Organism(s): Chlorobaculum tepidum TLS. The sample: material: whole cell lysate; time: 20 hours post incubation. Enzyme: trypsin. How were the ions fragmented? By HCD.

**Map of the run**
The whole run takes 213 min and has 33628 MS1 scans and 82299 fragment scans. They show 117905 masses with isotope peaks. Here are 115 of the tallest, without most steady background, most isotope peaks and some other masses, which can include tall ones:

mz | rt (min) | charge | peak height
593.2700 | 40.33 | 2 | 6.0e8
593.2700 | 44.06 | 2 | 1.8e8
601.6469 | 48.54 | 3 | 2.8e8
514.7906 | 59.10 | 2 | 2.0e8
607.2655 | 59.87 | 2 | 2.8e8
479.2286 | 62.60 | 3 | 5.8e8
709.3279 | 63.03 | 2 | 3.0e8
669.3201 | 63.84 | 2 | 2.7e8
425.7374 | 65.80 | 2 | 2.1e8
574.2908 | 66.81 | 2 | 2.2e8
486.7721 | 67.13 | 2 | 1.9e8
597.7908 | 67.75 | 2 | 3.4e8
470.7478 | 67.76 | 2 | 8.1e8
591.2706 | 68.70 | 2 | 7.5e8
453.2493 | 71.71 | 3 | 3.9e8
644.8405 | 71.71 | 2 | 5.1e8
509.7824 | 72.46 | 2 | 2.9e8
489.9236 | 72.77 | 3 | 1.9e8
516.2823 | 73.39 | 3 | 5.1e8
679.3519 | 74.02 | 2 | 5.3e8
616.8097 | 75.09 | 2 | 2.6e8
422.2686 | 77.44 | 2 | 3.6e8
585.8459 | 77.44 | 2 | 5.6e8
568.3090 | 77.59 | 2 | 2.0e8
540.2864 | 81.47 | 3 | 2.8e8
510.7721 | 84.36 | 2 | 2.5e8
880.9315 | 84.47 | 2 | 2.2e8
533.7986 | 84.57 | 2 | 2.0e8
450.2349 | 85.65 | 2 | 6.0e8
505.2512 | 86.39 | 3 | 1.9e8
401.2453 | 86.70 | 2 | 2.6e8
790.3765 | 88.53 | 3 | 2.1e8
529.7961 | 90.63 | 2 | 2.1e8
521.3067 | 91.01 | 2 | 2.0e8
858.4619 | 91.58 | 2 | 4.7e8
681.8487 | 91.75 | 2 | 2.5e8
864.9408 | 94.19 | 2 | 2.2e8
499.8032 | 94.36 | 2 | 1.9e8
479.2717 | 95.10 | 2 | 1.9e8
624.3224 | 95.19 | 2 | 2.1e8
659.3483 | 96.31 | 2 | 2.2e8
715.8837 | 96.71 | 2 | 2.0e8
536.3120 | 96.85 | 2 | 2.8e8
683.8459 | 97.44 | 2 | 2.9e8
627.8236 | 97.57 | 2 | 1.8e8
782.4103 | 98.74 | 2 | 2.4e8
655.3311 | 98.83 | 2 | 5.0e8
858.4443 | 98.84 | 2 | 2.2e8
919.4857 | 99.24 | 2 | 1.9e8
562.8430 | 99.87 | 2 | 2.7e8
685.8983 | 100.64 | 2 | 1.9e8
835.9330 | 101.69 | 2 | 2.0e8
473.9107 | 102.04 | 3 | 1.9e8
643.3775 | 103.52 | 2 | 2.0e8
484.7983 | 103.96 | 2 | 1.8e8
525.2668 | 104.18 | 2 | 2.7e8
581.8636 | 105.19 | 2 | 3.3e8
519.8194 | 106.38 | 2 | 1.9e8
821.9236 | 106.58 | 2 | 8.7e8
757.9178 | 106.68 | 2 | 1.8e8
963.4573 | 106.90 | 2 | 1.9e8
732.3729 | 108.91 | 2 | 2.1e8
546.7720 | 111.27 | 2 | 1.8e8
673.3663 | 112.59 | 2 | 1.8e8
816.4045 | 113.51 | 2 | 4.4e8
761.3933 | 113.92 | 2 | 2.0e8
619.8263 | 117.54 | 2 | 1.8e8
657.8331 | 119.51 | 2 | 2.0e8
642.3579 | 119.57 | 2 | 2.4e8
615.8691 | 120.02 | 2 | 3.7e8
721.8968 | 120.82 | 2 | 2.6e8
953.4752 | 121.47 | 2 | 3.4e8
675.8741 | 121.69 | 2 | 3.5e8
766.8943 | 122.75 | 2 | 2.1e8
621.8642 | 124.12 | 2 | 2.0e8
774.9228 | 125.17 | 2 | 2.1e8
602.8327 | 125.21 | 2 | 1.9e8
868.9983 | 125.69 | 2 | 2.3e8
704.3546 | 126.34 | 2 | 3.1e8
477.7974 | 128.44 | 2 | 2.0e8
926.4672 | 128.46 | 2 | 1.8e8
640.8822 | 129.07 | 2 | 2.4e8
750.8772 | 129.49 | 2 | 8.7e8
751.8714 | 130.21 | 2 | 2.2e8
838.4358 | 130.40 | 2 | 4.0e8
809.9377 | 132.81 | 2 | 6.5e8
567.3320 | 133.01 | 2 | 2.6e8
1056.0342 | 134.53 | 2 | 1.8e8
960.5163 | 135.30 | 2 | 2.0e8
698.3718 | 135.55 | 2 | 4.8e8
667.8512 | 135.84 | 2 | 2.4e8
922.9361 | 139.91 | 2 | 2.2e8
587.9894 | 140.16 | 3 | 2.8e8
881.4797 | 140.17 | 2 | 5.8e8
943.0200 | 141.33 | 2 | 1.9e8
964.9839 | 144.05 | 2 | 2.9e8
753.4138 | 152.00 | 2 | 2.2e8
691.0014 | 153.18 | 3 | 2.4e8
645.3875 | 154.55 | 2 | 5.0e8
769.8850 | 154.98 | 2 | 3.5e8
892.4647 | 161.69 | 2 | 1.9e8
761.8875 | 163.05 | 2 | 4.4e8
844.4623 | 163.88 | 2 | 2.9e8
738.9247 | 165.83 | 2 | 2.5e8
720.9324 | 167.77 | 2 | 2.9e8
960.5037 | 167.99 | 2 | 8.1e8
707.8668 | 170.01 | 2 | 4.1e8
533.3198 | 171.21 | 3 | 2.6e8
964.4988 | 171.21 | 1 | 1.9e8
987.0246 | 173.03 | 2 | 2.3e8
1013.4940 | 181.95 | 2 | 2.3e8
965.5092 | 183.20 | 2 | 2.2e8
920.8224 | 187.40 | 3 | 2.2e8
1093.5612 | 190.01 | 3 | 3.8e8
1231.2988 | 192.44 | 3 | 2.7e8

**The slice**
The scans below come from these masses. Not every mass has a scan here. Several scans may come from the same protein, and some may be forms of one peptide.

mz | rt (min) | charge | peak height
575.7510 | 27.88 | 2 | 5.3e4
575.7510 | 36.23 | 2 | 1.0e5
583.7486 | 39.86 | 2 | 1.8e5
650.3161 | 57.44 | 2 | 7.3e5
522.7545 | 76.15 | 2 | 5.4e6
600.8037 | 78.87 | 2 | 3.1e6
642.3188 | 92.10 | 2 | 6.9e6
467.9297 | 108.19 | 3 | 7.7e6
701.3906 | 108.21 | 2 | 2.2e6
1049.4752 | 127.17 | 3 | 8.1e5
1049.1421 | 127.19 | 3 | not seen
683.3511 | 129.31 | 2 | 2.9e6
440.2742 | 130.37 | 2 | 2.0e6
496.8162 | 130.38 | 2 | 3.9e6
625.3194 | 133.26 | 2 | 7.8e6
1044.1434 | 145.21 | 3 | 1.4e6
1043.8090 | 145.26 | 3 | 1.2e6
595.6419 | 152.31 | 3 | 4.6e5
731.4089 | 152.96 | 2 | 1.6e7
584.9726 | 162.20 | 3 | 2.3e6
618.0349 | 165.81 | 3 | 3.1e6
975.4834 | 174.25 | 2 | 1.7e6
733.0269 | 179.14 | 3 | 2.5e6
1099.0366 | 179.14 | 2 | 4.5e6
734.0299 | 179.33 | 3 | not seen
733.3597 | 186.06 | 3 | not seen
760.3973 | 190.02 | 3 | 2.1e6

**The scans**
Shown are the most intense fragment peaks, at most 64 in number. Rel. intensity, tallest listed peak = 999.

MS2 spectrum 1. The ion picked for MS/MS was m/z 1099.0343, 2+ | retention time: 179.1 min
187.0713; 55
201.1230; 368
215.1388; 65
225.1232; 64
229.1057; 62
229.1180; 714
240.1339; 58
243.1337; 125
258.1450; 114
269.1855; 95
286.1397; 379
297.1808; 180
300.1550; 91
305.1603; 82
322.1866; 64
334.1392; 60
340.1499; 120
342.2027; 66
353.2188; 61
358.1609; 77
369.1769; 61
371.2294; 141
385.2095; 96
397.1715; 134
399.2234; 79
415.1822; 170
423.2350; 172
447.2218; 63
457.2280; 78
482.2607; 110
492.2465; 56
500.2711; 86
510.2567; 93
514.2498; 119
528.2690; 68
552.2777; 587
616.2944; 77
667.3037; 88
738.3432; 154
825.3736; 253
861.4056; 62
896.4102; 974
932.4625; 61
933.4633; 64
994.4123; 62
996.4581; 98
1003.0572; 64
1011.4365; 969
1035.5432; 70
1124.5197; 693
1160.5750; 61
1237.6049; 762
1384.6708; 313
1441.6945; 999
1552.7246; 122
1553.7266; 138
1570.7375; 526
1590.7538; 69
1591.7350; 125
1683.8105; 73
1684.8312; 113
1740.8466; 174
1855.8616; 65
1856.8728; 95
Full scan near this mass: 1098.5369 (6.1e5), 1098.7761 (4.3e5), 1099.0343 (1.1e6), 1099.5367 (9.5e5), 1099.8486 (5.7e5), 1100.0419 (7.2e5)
What each peak is: y13 1441.6945, y8 896.4102, y9 1011.4365, y11 1237.6049, b2 229.1180, y10 1124.5197, y4 552.2777, y14 1570.7375, int LDG 286.1397, a2 201.1230, y12 1384.6708, y7 825.3736, y16 1740.8466, y3 423.2350, int ELDG 415.1822, y6 738.3432, y14-H2O M+1 1553.7266, int EL 243.1337, y14-H2O 1552.7246, int ELD-H2O 340.1499, b5 514.2498, y17 M+1 1856.8728, int GLE 300.1550, y5 667.3037, y2-NH3 305.1603, int LDGL 399.2234, b4 457.2280, int ELD 358.1609, y15 1683.8105, b3 342.2027, y17 1855.8616, int EL-CO 215.1388, y2 322.1866, int EL-H2O 225.1232, int LEGF 447.2218, y9-NH3 994.4123, int EGF 334.1392, int EG 187.0713
Top candidate: VELDGLEGFLIDASADETFR, secure
From: Maltokinase (treS, Q8KAR7)

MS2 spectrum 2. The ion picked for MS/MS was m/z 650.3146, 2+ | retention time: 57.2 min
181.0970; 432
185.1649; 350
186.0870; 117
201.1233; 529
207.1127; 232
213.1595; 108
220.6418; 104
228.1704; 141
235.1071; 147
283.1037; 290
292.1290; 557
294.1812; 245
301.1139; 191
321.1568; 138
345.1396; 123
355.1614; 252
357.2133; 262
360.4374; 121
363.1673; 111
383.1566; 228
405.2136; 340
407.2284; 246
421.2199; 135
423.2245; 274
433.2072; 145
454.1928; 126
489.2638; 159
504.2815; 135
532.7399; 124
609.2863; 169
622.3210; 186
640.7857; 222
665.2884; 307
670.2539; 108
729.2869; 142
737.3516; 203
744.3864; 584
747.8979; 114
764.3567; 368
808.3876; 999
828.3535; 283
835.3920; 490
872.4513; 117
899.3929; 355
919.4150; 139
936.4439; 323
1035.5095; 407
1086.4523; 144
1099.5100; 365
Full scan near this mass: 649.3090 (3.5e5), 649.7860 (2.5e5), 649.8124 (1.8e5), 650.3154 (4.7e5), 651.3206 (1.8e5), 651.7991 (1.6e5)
What each peak is: y7 808.3876, y7-CH4SO 744.3864, b2 201.1233, y9-CH4SO 1035.5095, y9 1099.5100, int IYQ 405.2136, y8 936.4439, y3-NH3 357.2133, y6 737.3516, y4 489.2638, y2-H2O 228.1704, y8-NH3 919.4150, int TDQ 345.1396, y8-CH4SO 872.4513, int YQA 363.1673
Top candidate: SIYQAM(+15.99)TDQVK, secure
From: Maltokinase (treS, Q8KAR7)
Likely also present: QGDVAVEDYM(+15.99)R (2+, m/z 649.79): b2 186.0870, b3 301.1139, y5 729.2869, y6 828.3535, y7 899.3929

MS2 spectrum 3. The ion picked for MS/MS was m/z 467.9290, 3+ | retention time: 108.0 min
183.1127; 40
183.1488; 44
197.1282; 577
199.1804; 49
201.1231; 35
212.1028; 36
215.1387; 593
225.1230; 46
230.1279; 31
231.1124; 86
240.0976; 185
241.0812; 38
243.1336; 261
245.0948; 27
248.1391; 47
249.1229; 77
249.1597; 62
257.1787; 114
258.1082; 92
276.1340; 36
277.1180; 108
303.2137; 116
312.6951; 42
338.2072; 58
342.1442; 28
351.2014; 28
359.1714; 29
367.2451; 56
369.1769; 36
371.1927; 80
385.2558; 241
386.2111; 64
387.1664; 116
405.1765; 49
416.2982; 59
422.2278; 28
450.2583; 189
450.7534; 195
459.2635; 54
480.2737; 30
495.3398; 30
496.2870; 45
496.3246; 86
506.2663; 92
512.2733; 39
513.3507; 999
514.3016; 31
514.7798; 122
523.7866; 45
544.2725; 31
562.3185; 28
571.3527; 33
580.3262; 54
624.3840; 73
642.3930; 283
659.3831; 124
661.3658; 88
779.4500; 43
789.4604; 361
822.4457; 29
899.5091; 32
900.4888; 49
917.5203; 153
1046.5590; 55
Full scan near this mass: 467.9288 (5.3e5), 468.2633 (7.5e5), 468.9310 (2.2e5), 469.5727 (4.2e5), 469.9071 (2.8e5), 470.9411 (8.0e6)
What each peak is: y4 513.3507, a2 215.1387, y6 789.4604, y5 642.3930, b2 243.1336, y7-NH3 2+ 450.7534, y7-H2O 2+ 450.2583, int EQ-H2O 240.0976, y7 917.5203, y8-H2O 2+ 514.7798, y2 303.2137, int EQF-H2O 387.1664, y4 2+ 257.1787, int FE 277.1180, int EQ 258.1082, y4-NH3 496.3246, int LEQ 371.1927, int FE-CO 249.1229, y5-H2O 624.3840, y3 416.2982, b3-H2O 338.2072, int PIR 367.2451, y8 1046.5590, y7 2+ 459.2635, y9 2+ 580.3262, int EQF 405.1765, y7-NH3 900.4888, int QF-CO 248.1391, b2-H2O 225.1230, y8 2+ 523.7866, int EPIR 496.2870, y5-H2O 2+ 312.6951, int QF 276.1340, y7-H2O 899.5091, y4-H2O 495.3398
Top candidate: EILEQFEPIRK, secure
From: Maltokinase (treS, Q8KAR7)

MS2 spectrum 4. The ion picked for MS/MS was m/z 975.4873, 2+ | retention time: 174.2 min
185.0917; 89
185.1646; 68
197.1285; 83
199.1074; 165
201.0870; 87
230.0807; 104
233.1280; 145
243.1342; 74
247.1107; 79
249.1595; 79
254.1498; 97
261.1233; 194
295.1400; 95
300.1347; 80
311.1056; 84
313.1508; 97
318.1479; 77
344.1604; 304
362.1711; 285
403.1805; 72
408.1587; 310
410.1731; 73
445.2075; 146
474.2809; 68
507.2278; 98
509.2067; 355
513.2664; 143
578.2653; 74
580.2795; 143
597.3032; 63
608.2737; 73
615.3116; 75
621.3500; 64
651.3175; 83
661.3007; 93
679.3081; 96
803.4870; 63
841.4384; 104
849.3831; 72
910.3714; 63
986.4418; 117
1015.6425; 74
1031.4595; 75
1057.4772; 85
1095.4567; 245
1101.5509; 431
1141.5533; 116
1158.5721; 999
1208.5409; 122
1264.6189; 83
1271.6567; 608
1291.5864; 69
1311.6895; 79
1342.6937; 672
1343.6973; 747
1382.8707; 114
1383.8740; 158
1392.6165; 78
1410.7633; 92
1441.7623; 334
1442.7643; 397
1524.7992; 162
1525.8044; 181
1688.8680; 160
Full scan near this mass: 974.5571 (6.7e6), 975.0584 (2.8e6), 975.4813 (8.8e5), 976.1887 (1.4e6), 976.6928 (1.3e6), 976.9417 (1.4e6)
What each peak is: y9 1158.5721, y11 M+1 1343.6973, y11 1342.6937, y10 1271.6567, y8 1101.5509, y12 M+1 1442.7643, b4 509.2067, y12 1441.7623, int PYM(+15.99) 408.1587, b3-H2O 344.1604, b3 362.1711, int PY 261.1233, y13-CH4SO M+1 1525.8044, b2 199.1074, y13-CH4SO 1524.7992, b4-CH4SO 445.2075, int PY-CO 233.1280, a5 580.2795, y9-NH3 1141.5533, y6 841.4384, int PYM(+15.99)V 507.2278, b6 679.3081, b6-H2O 661.3007, int YM(+15.99) 311.1056, a6 651.3175, int M(+15.99)V 247.1107, int M(+15.99)VA 318.1479, b6-CH4SO 615.3116, int PYM(+15.99)VA 578.2653, int YM(+15.99)V 410.1731, b5 608.2737, y3 474.2809, y4 621.3500
Top candidate: TPYM(+15.99)VALGPYGYFWLR, secure
From: Maltokinase (treS, Q8KAR7)
Likely also present: YFHSM(+15.99)LDQGIYLAPSQFEAM(+15.99)FTSFAHTDEDLEK (4+, m/z 975.94): y7 849.3831, b7 910.3714, y8 986.4418, y9 1057.4772, b9 1095.4567, b10 1208.5409, y11 1291.5864

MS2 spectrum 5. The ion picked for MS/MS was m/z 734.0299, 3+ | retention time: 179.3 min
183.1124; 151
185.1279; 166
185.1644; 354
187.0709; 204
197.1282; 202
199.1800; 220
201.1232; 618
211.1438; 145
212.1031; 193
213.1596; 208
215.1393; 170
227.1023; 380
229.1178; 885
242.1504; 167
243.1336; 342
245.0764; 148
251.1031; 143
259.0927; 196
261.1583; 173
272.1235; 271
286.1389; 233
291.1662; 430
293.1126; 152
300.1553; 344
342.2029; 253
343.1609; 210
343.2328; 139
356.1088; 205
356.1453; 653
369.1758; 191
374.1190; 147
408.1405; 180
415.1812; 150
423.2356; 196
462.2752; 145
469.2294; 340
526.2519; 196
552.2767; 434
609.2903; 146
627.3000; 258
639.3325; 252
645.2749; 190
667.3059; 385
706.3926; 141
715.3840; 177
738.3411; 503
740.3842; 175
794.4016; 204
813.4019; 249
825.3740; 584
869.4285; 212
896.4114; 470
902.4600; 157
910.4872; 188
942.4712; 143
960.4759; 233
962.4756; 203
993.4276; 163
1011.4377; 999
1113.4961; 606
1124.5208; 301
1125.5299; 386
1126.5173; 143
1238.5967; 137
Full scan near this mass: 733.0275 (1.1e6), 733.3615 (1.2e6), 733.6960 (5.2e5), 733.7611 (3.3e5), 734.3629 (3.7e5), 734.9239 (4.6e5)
What each peak is: y9 1011.4377, b2 229.1178, a2 201.1232, y7 825.3740, y6 738.3411, y8 896.4114, y4 552.2767, y10 M+1 1125.5299, y5 667.3059, int GLE 300.1553, y10 1124.5208, b3 342.2029, b8 813.4019, int LDG 286.1389, b9 960.4759, y3 423.2356, y9-H2O 993.4276, int ELDG 415.1812
Top candidate: VELDGLEGFLIDASADETFR picked at isotope +3, secure
From: Maltokinase (treS, Q8KAR7)

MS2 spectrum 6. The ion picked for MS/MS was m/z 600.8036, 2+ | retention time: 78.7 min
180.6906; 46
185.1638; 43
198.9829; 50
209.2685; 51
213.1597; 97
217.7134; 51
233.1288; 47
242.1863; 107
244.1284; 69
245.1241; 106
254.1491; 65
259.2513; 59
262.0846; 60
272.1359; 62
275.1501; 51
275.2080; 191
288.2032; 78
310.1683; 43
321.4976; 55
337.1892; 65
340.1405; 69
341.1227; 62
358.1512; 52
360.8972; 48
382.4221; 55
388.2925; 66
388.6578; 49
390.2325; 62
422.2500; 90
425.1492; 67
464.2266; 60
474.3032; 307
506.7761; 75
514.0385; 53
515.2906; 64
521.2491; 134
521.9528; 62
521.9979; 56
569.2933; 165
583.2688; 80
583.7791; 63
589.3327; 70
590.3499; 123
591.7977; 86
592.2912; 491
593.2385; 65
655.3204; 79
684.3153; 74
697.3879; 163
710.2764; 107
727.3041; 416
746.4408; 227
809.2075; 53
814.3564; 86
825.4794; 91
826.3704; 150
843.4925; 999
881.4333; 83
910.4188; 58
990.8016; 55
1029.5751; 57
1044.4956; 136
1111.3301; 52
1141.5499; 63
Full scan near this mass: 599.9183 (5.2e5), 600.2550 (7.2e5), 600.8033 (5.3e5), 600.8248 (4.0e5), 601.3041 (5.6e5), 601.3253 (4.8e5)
What each peak is: precursor-NH3 2+ 592.2912, b5 727.3041, y4 474.3032, b6 826.3704, y8 1044.4956, b5-NH3 710.2764, y2-NH3 245.1241, precursor-H2O 2+ 591.7977, y7 881.4333, y5 589.3327
Top candidate: RYYEDVLSR, secure
From: Maltokinase (treS, Q8KAR7)

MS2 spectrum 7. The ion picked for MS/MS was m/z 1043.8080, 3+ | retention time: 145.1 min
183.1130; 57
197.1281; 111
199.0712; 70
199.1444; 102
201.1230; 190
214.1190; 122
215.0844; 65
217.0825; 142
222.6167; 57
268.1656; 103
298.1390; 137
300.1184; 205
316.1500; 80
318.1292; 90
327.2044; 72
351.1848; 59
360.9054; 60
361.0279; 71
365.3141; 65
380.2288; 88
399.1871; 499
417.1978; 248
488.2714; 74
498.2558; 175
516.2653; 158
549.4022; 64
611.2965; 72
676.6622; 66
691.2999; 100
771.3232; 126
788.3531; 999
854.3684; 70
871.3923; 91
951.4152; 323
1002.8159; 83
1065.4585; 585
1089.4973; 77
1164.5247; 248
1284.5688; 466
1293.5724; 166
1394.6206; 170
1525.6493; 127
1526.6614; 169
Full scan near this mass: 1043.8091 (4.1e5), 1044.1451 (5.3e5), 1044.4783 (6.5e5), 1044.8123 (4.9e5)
What each peak is: y7 788.3531, y9 1065.4585, b4-H2O 399.1871, y8 951.4152, b4 417.1978, y10 1164.5247, int TDT-H2O 300.1184, b2 201.1230, b5-H2O 498.2558, y12 1394.6206, y13 M+1 1526.6614, y11 1293.5724, b5 516.2653, int TD 217.0825, b3-H2O 298.1390, y13 1525.6493, y7-NH3 771.3232, int VN 214.1190, int VP 197.1281, int PVA 268.1656, y6 691.2999, int TDT 318.1292, b3 316.1500, a5 488.2714, int TD-H2O 199.0712, b2-H2O 183.1130
Top candidate: VTDTVPVAGMENTAFAMTEVNYPSGENER, probable
From: Maltokinase (treS, Q8KAR7)

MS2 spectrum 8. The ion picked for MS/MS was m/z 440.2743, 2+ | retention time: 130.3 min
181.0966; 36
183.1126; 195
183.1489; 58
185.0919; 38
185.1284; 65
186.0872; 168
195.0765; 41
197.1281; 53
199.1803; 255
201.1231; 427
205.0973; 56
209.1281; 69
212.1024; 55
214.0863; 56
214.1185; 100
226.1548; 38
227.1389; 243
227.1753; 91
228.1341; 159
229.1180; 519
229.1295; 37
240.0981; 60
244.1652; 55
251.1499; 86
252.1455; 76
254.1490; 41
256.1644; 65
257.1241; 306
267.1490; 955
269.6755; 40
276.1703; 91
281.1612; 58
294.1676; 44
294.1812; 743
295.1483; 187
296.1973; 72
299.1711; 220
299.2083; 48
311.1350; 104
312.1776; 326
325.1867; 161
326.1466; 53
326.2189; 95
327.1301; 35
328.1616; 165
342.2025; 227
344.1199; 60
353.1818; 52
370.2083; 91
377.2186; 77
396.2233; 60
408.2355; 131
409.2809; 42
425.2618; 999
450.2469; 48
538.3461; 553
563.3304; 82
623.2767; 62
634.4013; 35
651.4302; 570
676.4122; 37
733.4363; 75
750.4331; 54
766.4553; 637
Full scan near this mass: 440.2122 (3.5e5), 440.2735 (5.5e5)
What each peak is: y3 425.2618, y6 766.4553, y5 651.4302, y4 538.3461, b2 229.1180, a2 201.1231, y2 312.1776, int LI-CO 199.1803, b3 342.2025, y2-NH3 295.1483, y3-NH3 408.2355, y5 2+ 326.2189, int LI 227.1753, int LH 251.1499, y2-H2O 294.1676, y4 2+ 269.6755, y5-NH3 634.4013
Top candidate: LDLILHR, secure
From: Maltokinase (treS, Q8KAR7)

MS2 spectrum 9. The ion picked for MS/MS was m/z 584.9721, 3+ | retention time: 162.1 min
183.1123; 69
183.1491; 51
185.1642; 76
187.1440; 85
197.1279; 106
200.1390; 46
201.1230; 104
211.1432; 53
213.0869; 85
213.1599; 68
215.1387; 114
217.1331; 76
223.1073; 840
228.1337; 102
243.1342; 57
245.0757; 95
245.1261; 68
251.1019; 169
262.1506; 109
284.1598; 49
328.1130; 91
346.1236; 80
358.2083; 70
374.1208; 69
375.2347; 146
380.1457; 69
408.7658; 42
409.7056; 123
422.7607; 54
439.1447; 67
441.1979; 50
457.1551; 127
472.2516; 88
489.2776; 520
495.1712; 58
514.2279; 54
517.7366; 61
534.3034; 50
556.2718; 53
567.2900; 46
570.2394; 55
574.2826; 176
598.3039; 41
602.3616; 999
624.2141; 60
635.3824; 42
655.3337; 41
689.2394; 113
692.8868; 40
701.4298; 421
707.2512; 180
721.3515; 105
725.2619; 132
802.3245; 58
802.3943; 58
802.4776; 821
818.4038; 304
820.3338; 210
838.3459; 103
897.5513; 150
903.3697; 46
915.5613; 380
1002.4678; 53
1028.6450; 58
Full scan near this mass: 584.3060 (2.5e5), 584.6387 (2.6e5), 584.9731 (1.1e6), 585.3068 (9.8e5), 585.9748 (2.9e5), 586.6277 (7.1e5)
What each peak is: y5 602.3616, a2 223.1073, y7 802.4776, y4 489.2776, y6 701.4298, y8 915.5613, b7-H2O 820.3338, b6-H2O 707.2512, b2 251.1019, y8-H2O 897.5513, y3 375.2347, b6 725.2619, int TI 215.1387, y2 262.1506, int TI-H2O 197.1279, int TV 201.1230, b7 838.3459, int IN 228.1337, int ED 245.0757, int DET-H2O 328.1130, y4-NH3 472.2516, int TI-CO 187.1440, int DET 346.1236, int VI-CO 185.1642, y3-NH3 358.2083, int TV-H2O 183.1123, b3 380.1457, int EDE 374.1208, int VI 213.1599, y2-NH3 245.1261, b5 624.2141, y9 1028.6450, b4 495.1712, int IN-CO 200.1390
Top candidate: SYEDETILTVINLSR, secure
From: Maltokinase (treS, Q8KAR7)

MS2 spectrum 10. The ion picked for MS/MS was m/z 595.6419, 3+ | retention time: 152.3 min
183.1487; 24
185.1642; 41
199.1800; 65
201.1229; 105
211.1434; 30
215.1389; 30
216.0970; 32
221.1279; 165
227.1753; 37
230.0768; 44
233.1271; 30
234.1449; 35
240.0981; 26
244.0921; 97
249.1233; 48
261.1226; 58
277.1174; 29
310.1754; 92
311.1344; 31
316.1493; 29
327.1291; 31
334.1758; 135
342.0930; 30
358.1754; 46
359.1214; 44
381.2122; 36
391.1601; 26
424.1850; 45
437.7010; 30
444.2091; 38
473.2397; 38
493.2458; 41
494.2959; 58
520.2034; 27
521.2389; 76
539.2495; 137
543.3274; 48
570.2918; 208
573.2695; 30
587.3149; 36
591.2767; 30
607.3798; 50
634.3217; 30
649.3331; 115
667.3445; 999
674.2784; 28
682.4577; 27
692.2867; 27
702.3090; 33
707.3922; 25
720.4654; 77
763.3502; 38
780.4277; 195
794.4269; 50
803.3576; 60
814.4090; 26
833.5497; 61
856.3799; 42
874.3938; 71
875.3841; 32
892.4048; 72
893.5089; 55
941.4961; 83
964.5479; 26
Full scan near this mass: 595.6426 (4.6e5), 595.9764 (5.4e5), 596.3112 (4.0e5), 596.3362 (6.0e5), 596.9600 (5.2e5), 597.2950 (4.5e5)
What each peak is: y5 667.3445, y4 570.2918, y6 780.4277, y5 2+ 334.1758, b2 201.1229, int DQ 244.0921, y2 310.1754, int PPYY 521.2389, b8 892.4048, b8-H2O 874.3938, int IL-CO 199.1800, b7-H2O 803.3576, int PY 261.1226, y7 893.5089, int FE-CO 249.1233, int PPY 358.1754, int PYY 424.1850, b4 444.2091, y3 473.2397, int IL 227.1753, b6-H2O 702.3090, int DQ-CO 216.0970, b8-NH3 875.3841, b5-H2O 573.2695, int LP 211.1434, int PY-CO 233.1271, b5 591.2767, b3 316.1493, int FE 277.1174, int DQFE 520.2034, y8 964.5479, int DQF 391.1601, int LP-CO 183.1487
Top candidate: SLDQFETAILPPYYK, secure
From: Maltokinase (treS, Q8KAR7)
Likely also present: NDELLIIFSK (2+, m/z 596.33): b2 230.0768, y2 234.1449, b3 359.1214, y3 381.2122, y4 494.2959, y5 607.3798, y6 720.4654, y7 833.5497

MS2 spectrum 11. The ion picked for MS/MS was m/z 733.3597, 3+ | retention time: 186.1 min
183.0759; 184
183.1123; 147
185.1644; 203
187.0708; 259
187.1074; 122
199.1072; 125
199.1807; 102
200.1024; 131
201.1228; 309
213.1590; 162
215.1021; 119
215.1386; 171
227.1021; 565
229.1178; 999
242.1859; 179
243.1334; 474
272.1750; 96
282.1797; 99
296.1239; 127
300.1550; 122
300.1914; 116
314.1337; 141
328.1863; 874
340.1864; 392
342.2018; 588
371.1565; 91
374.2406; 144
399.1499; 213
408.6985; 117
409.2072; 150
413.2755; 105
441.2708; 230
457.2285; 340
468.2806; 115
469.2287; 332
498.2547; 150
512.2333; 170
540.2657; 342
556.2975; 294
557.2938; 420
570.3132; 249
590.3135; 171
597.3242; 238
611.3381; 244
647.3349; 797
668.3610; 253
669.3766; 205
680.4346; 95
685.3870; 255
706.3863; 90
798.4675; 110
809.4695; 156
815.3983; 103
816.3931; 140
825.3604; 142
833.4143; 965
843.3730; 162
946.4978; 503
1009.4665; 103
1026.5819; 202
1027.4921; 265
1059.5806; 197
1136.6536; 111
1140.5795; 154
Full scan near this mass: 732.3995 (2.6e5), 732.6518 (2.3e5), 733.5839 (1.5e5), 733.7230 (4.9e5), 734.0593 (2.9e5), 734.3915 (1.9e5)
What each peak is: none
Top candidate: no confident match

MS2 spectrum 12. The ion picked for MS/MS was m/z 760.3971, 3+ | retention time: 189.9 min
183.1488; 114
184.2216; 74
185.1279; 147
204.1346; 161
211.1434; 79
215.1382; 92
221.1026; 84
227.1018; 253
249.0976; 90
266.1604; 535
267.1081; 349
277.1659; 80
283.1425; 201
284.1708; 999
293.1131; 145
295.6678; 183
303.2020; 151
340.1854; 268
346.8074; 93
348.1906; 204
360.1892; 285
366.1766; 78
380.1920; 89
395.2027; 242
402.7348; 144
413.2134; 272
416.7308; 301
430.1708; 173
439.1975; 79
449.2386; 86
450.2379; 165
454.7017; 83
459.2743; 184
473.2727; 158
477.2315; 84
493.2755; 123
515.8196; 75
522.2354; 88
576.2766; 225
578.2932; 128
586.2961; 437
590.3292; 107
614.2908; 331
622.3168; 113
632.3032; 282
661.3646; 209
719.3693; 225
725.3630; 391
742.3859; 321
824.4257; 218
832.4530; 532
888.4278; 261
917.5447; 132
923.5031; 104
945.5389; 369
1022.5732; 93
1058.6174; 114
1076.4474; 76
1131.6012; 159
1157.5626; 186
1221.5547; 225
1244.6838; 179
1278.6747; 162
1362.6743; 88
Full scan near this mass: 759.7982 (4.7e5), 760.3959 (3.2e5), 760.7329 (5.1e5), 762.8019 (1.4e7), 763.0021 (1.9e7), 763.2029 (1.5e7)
What each peak is: b7 832.4530, y6 725.3630, b8 945.5389, b7 2+ 416.7308, b3 340.1854, y7 888.4278, y10 1221.5547, int PELIHE 719.3693, y7-CH4SO 824.4257, y6-CH4SO 661.3646, y10-CH4SO 1157.5626, b11 1244.6838, y4 450.2379, y2 204.1346, b8 2+ 473.2727, y3 303.2020, a8 917.5447, y5 578.2932, int ELIH 493.2755, a2 183.1488, b9 1058.6174, int PELIH 590.3292, int IHE 380.1920, int FQM(+15.99)V 522.2354, b2 211.1434, int YFQ 439.1975
Top candidate: LPELIHELIGEFYFQM(+15.99)VGK, secure
From: Maltokinase (treS, Q8KAR7)

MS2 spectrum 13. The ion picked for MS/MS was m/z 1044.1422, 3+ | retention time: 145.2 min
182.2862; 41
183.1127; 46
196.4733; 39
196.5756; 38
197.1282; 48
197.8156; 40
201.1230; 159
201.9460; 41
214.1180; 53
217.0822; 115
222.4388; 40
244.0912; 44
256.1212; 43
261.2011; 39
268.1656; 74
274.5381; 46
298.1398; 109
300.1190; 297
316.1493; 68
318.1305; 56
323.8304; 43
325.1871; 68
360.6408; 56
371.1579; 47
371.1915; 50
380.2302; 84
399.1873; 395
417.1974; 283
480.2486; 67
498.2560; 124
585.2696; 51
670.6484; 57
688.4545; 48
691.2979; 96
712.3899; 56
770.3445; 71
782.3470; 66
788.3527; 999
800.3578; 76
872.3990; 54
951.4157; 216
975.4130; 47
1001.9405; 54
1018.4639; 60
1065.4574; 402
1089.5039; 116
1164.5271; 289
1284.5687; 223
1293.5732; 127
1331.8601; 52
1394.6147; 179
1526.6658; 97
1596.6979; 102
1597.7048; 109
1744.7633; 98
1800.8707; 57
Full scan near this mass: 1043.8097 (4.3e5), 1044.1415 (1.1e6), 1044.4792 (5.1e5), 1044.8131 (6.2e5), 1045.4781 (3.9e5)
What each peak is: y7 788.3527, y9 1065.4574, b4-H2O 399.1873, int TDT-H2O 300.1190, y10 1164.5271, b4 417.1974, y8 951.4157, y12 1394.6147, b2 201.1230, y11 1293.5732, b5-H2O 498.2560, int TD 217.0822, y14 M+1 1597.7048, b3-H2O 298.1398, y14 1596.6979, y6 691.2979, int PVA 268.1656, y7-H2O 770.3445, b3 316.1493, int PVAG 325.1871, b7 712.3899, int TDT 318.1305, int VN 214.1180, int PVAGME 585.2696, int VP 197.1282, int PSGE 371.1579, b2-H2O 183.1127, int EN 244.0912
Top candidate: VTDTVPVAGMENTAFAMTEVNYPSGENER picked at isotope +1, probable
From: Maltokinase (treS, Q8KAR7)

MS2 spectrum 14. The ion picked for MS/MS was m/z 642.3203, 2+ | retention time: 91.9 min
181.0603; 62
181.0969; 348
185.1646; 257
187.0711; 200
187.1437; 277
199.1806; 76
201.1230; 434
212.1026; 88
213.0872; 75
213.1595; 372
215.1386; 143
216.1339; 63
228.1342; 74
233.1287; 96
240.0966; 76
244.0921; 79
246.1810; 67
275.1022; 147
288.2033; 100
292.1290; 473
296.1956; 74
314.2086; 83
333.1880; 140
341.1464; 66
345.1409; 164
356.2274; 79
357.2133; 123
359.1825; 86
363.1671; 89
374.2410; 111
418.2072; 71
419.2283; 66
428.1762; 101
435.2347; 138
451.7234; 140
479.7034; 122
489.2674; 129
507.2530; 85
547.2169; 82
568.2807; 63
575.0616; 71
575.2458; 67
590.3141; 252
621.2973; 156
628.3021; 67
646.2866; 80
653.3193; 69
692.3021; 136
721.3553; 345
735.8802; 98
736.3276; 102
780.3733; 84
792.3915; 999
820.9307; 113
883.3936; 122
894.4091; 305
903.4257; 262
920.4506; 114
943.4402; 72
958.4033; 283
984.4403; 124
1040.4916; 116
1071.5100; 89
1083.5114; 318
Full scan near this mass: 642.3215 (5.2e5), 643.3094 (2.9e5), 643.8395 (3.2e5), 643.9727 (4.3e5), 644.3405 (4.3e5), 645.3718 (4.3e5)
Relative to scan 2, the neutral mass is about 15.99 Da lighter. Recurring here: scan 2's b2 and y4. Shifted by that mass: scan 2's y6 to 721.3553, y7 to 792.3915, y8 to 920.4506, y9 to 1083.5114.
What each peak is: y7 792.3915, b2 201.1230, y6 721.3553, y9 1083.5114, y8-NH3 903.4257, y5 590.3141, int TDQ 345.1409, y8-H2O 2+ 451.7234, y4 489.2674, y3-NH3 357.2133, y8 920.4506, y3 374.2410, int YQA 363.1671, y3-H2O 356.2274, y2 246.1810
Top candidate: SIYQAMTDQVK, secure
From: Maltokinase (treS, Q8KAR7)

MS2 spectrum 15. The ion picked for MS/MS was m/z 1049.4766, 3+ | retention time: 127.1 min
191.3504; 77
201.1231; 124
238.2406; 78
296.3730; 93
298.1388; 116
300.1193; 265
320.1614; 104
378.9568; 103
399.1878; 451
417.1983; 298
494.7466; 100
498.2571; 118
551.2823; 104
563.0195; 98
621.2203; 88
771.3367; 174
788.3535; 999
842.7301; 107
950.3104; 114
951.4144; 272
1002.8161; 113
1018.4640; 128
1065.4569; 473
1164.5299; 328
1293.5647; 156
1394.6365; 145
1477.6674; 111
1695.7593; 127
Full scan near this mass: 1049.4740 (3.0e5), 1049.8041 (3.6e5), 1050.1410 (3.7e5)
What each peak is: y7 788.3535, y9 1065.4569, b4-H2O 399.1878, y10 1164.5299, b4 417.1983, y8 951.4144, y11 1293.5647, b2 201.1231, b5-H2O 498.2571, b3-H2O 298.1388, int TAF 320.1614
Top candidate: VTDTVPVAGM(+15.99)ENTAFAMTEVNYPSGENER picked at isotope +1, uncertain or VTDTVPVAGMENTAFAM(+15.99)TEVNYPSGENER picked at isotope +1, outside chance
From: Maltokinase (treS, Q8KAR7)

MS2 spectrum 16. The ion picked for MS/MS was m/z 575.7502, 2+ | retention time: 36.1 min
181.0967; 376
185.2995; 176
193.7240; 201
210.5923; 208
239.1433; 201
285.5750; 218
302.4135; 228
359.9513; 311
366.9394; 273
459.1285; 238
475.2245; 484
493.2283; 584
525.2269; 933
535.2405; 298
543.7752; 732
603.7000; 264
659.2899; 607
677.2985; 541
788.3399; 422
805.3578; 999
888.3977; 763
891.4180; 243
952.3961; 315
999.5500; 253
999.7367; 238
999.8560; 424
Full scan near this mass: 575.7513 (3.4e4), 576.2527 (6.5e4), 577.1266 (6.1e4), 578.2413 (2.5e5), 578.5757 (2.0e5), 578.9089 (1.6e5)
What each peak is: y6 805.3578, y8 2+ 525.2269, y7-CH4SO 888.3977, y5-H2O 659.2899, y8-CH4SO 2+ 493.2283, y5 677.2985, y4 475.2245, b2-H2O 181.0967, y7 952.3961
Top candidate: TPM(+15.99)QW(+15.99)NADR, probable
From: Maltokinase (treS, Q8KAR7)

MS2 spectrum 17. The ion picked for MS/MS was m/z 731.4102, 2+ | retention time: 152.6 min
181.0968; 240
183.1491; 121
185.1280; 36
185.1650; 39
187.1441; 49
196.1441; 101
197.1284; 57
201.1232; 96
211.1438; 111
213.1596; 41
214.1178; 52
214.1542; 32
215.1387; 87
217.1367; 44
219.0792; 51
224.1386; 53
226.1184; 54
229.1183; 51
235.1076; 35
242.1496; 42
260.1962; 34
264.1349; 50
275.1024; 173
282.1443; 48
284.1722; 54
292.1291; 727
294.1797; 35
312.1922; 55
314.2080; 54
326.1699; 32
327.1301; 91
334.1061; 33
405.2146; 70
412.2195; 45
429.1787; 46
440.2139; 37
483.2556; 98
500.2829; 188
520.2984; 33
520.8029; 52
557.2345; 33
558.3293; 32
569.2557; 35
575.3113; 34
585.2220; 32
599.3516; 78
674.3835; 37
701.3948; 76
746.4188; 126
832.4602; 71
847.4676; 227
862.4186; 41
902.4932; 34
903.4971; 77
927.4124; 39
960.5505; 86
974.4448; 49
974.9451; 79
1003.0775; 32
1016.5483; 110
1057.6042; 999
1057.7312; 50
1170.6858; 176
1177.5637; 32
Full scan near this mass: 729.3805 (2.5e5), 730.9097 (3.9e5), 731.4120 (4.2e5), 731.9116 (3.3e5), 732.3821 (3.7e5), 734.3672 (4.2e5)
What each peak is: y9 1057.6042, b2 292.1291, y7 847.4676, y4 500.2829, y10 1170.6858, b2-NH3 275.1024, y6 746.4188, int LP-CO 183.1491, int LP 211.1438, y4-NH3 483.2556, int VE-CO 201.1232, int LT 215.1387, y8 960.5505, y5 599.3516, b3 405.2146, int VP 197.1284, int PLT 312.1922, int VE 229.1183, a2 264.1349, int LT-CO 187.1441, int QL 242.1496, int PLT-H2O 294.1797, y9-H2O 2+ 520.2984, int PVE 326.1699, int PLTFV 558.3293, int QL-CO 214.1542
Top candidate: YQLPLTFVPVER, secure
From: Maltokinase (treS, Q8KAR7)

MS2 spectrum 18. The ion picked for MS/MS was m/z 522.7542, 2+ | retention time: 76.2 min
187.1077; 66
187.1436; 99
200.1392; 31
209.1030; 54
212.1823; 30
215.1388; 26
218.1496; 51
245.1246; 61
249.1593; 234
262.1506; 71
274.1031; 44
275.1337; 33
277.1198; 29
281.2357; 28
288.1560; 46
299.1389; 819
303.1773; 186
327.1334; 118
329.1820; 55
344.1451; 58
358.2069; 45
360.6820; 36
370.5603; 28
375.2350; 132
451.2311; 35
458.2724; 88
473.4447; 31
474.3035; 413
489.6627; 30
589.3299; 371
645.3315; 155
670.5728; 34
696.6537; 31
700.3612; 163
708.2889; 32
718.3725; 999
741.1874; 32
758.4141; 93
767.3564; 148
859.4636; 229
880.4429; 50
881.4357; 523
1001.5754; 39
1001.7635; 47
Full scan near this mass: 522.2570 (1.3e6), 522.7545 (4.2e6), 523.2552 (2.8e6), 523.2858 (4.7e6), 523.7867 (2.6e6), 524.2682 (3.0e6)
Compared with scan 6, the neutral mass is about 156.10 Da lighter. Recurring here: scan 6's y4, y5 and y7.
What each peak is: y6 718.3725, a2 299.1389, y7 881.4357, y4 474.3035, y5 589.3299, y6-H2O 700.3612, y3 375.2350, b2 327.1334, y2 262.1506, y2-NH3 245.1246, int EDV 344.1451, y3-NH3 358.2069
Top candidate: YYEDVLSR, secure
From: Maltokinase (treS, Q8KAR7)
Likely also present: SVTLNIDQR (2+, m/z 523.29): b2 187.1077, b3 288.1560, y2 303.1773, y5 645.3315, y6 758.4141, y7 859.4636

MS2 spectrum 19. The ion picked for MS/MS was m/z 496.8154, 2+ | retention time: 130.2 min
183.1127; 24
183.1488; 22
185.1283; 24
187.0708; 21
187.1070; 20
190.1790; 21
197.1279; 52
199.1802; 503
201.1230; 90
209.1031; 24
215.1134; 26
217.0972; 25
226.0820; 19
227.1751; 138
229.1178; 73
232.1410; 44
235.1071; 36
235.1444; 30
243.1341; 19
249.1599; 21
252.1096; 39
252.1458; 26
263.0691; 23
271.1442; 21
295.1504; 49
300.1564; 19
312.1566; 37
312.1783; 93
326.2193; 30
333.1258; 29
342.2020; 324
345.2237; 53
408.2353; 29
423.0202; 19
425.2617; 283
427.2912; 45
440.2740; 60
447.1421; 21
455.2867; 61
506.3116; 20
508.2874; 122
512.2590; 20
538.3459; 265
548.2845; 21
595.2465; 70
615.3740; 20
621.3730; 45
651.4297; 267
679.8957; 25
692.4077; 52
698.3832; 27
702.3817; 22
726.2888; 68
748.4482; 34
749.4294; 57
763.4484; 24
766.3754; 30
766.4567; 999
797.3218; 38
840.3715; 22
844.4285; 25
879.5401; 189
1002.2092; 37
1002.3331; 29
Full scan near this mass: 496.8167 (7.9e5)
Against scan 8, the neutral mass is about 113.08 Da heavier. The two peak together, so the shorter may have broken off the longer in the ion source. Recurring here: that scan's y2, y3, y4, y5, y5 2+ and y6. Shifted by that mass: scan 8's b2 to 342.2020 (b3 here), b3 to 455.2867 (b4 here).
What each peak is: y6 766.4567, a2 199.1802, b3 342.2020, y3 425.2617, y5 651.4297, y4 538.3459, y7 879.5401, b2 227.1751, y2 312.1783, int LD-CO 201.1230, int LD 229.1178, b4 455.2867, y7 2+ 440.2740, y6-NH3 749.4294, y2-NH3 295.1504, a4 427.2912, y6-H2O 748.4482, y5 2+ 326.2193, y3-NH3 408.2353
Top candidate: LLDLILHR, secure
From: Maltokinase (treS, Q8KAR7)

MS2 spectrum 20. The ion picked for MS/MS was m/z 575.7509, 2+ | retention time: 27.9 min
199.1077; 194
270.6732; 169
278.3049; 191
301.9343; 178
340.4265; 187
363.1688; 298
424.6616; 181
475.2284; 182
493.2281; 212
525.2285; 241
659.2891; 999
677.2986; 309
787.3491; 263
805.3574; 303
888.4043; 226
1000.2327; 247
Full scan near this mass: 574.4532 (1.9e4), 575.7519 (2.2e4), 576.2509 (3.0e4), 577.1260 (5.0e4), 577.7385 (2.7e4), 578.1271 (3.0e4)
The same precursor as scan 16, but 8 min earlier. Shared peaks include that scan's y4, y5, y6 and y8 2+.
What each peak is: y5-H2O 659.2891, y5 677.2986, y6 805.3574, y6-H2O 787.3491, y8 2+ 525.2285, y8-CH4SO 2+ 493.2281, b2 199.1077, y4 475.2284
Top candidate: TPM(+15.99)QW(+15.99)NADR, probable
From: Maltokinase (treS, Q8KAR7)

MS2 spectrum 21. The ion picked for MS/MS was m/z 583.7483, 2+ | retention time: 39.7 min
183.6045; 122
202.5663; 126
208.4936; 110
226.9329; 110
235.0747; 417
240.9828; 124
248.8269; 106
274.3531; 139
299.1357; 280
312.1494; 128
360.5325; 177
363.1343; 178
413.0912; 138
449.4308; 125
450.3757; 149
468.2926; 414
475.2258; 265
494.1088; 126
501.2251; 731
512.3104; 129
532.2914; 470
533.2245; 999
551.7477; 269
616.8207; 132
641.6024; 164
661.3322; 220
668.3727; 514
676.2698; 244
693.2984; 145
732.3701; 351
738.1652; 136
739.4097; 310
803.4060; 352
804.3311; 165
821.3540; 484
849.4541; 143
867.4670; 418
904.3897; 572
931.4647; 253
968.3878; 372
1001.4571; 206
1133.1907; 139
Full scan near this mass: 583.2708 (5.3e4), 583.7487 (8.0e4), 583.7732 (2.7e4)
Relative to scan 20, this peptide measures about 15.99 Da heavier. The peaks in common include that scan's y4. Shifted by that mass, divided by the ion's charge: scan 20's y5 to 693.2984, y6 to 821.3540, y8 2+ to 533.2245.
What each peak is: y8 2+ 533.2245, y8-CH4SO 2+ 501.2251, y7-CH4SO 904.3897, y6 821.3540, y7 968.3878, precursor-CH4SO 2+ 551.7477, y4 475.2258, y5-NH3 676.2698, y6-NH3 804.3311, y5 693.2984
Top candidate: TPM(+15.99)QW(+31.99)NADR, probable
From: Maltokinase (treS, Q8KAR7)

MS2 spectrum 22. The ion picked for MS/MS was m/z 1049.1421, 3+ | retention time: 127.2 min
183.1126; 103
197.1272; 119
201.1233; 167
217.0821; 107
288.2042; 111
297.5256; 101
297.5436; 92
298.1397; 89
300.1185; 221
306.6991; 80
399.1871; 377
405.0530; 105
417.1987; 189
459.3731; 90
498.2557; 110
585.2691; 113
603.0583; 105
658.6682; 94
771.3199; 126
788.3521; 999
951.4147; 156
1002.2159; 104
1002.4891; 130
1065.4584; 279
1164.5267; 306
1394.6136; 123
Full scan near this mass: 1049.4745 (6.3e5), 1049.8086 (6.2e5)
Compared with scan 7, the neutral mass is about 16.00 Da heavier. The peaks in common include scan 7's b2, b4, y7, y8, y9, y10 and y12.
What each peak is: y7 788.3521, b4-H2O 399.1871, y10 1164.5267, y9 1065.4584, b4 417.1987, b2 201.1233, y8 951.4147, y7-NH3 771.3199, y12 1394.6136, int VP 197.1272, b5-H2O 498.2557, int TD 217.0821, b2-H2O 183.1126, b3-H2O 298.1397
Top candidate: VTDTVPVAGM(+15.99)ENTAFAMTEVNYPSGENER, uncertain or VTDTVPVAGMENTAFAM(+15.99)TEVNYPSGENER, outside chance
From: Maltokinase (treS, Q8KAR7)

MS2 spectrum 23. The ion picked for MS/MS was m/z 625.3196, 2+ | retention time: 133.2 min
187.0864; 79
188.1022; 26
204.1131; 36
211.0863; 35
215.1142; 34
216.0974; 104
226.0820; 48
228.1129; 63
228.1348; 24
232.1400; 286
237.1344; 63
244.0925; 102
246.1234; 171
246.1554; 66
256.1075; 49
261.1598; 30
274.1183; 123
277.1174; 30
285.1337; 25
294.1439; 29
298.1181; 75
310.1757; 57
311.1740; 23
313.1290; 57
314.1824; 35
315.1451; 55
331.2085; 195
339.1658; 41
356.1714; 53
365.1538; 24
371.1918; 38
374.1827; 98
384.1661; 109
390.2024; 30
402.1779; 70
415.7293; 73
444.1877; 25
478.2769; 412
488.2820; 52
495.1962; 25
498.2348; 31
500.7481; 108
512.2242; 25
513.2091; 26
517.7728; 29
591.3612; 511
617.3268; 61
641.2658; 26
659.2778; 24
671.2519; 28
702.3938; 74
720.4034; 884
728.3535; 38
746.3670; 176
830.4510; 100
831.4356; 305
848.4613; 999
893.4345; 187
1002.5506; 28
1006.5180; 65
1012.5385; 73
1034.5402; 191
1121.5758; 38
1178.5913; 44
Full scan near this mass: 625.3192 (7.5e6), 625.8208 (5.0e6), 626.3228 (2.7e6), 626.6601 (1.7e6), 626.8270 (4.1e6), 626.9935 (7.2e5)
What each peak is: y7 848.4613, y6 720.4034, y5 591.3612, y4 478.2769, y7-NH3 831.4356, y2 232.1400, y3 331.2085, y8 1034.5402, int SW-CO 246.1234, int SW 274.1183, b4-H2O 384.1661, b3 216.0974, y7-H2O 830.4510, a4 374.1827, y6-H2O 702.3938, y7-H2O 2+ 415.7293, b4 402.1779, int WQ 315.1451, int SW-H2O 256.1075, y10 1178.5913, y9 1121.5758, int QEL 371.1918, y3-NH3 314.1824, y2-NH3 215.1142, int LF 261.1598, int ELF 390.2024, y8 2+ 517.7728, b6-H2O 641.2658, b5-NH3 513.2091, a3 188.1022, b5-H2O 512.2242, int WQE 444.1877, b6 659.2778
Top candidate: AGSWQELFVGR, secure
From: Maltokinase (treS, Q8KAR7)

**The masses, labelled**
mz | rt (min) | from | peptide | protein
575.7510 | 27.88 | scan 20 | TPM(+15.99)QW(+15.99)NADR | treS
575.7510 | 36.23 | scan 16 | TPM(+15.99)QW(+15.99)NADR | treS
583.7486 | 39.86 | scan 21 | TPM(+15.99)QW(+31.99)NADR | treS
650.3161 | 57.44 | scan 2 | SIYQAM(+15.99)TDQVK | treS
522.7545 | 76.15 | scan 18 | YYEDVLSR | treS
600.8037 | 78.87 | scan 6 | RYYEDVLSR | treS
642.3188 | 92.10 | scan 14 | SIYQAMTDQVK | treS
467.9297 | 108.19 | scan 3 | EILEQFEPIRK | treS
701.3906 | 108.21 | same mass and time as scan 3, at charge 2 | EILEQFEPIRK | treS
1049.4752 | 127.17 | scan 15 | VTDTVPVAGM(+15.99)ENTAFAMTEVNYPSGENER picked at isotope +1 (site uncertain) | treS
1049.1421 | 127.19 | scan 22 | VTDTVPVAGM(+15.99)ENTAFAMTEVNYPSGENER (site uncertain) | treS
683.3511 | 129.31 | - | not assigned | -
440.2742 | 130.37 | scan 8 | LDLILHR | treS
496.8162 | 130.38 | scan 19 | LLDLILHR | treS
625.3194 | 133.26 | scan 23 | AGSWQELFVGR | treS
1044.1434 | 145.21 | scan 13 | VTDTVPVAGMENTAFAMTEVNYPSGENER picked at isotope +1 | treS
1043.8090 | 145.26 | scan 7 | VTDTVPVAGMENTAFAMTEVNYPSGENER | treS
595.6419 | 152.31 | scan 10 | SLDQFETAILPPYYK | treS
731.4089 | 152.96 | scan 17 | YQLPLTFVPVER | treS
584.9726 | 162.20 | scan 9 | SYEDETILTVINLSR | treS
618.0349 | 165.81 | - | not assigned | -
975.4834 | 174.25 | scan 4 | TPYM(+15.99)VALGPYGYFWLR | treS
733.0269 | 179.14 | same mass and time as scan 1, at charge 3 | VELDGLEGFLIDASADETFR | treS
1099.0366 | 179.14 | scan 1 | VELDGLEGFLIDASADETFR | treS
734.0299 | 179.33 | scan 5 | VELDGLEGFLIDASADETFR picked at isotope +3 | treS
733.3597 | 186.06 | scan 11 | not assigned | -
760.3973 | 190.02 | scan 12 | LPELIHELIGEFYFQM(+15.99)VGK | treS

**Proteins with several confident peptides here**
- Scans 1, 2, 3, 4, 5, 6, 7, 8, 9, 10, 12, 13, 14, 15, 16, 17, 18, 19, 20, 21, 22 and 23: 15 peptides of Maltokinase (treS, Q8KAR7). These scans cover residues 404-412, 489-503, 535-550, 571-596, 613-653, 669-688, 691-698, 822-830, 850-868, 901-911 and 941-951 of its 1108 residues.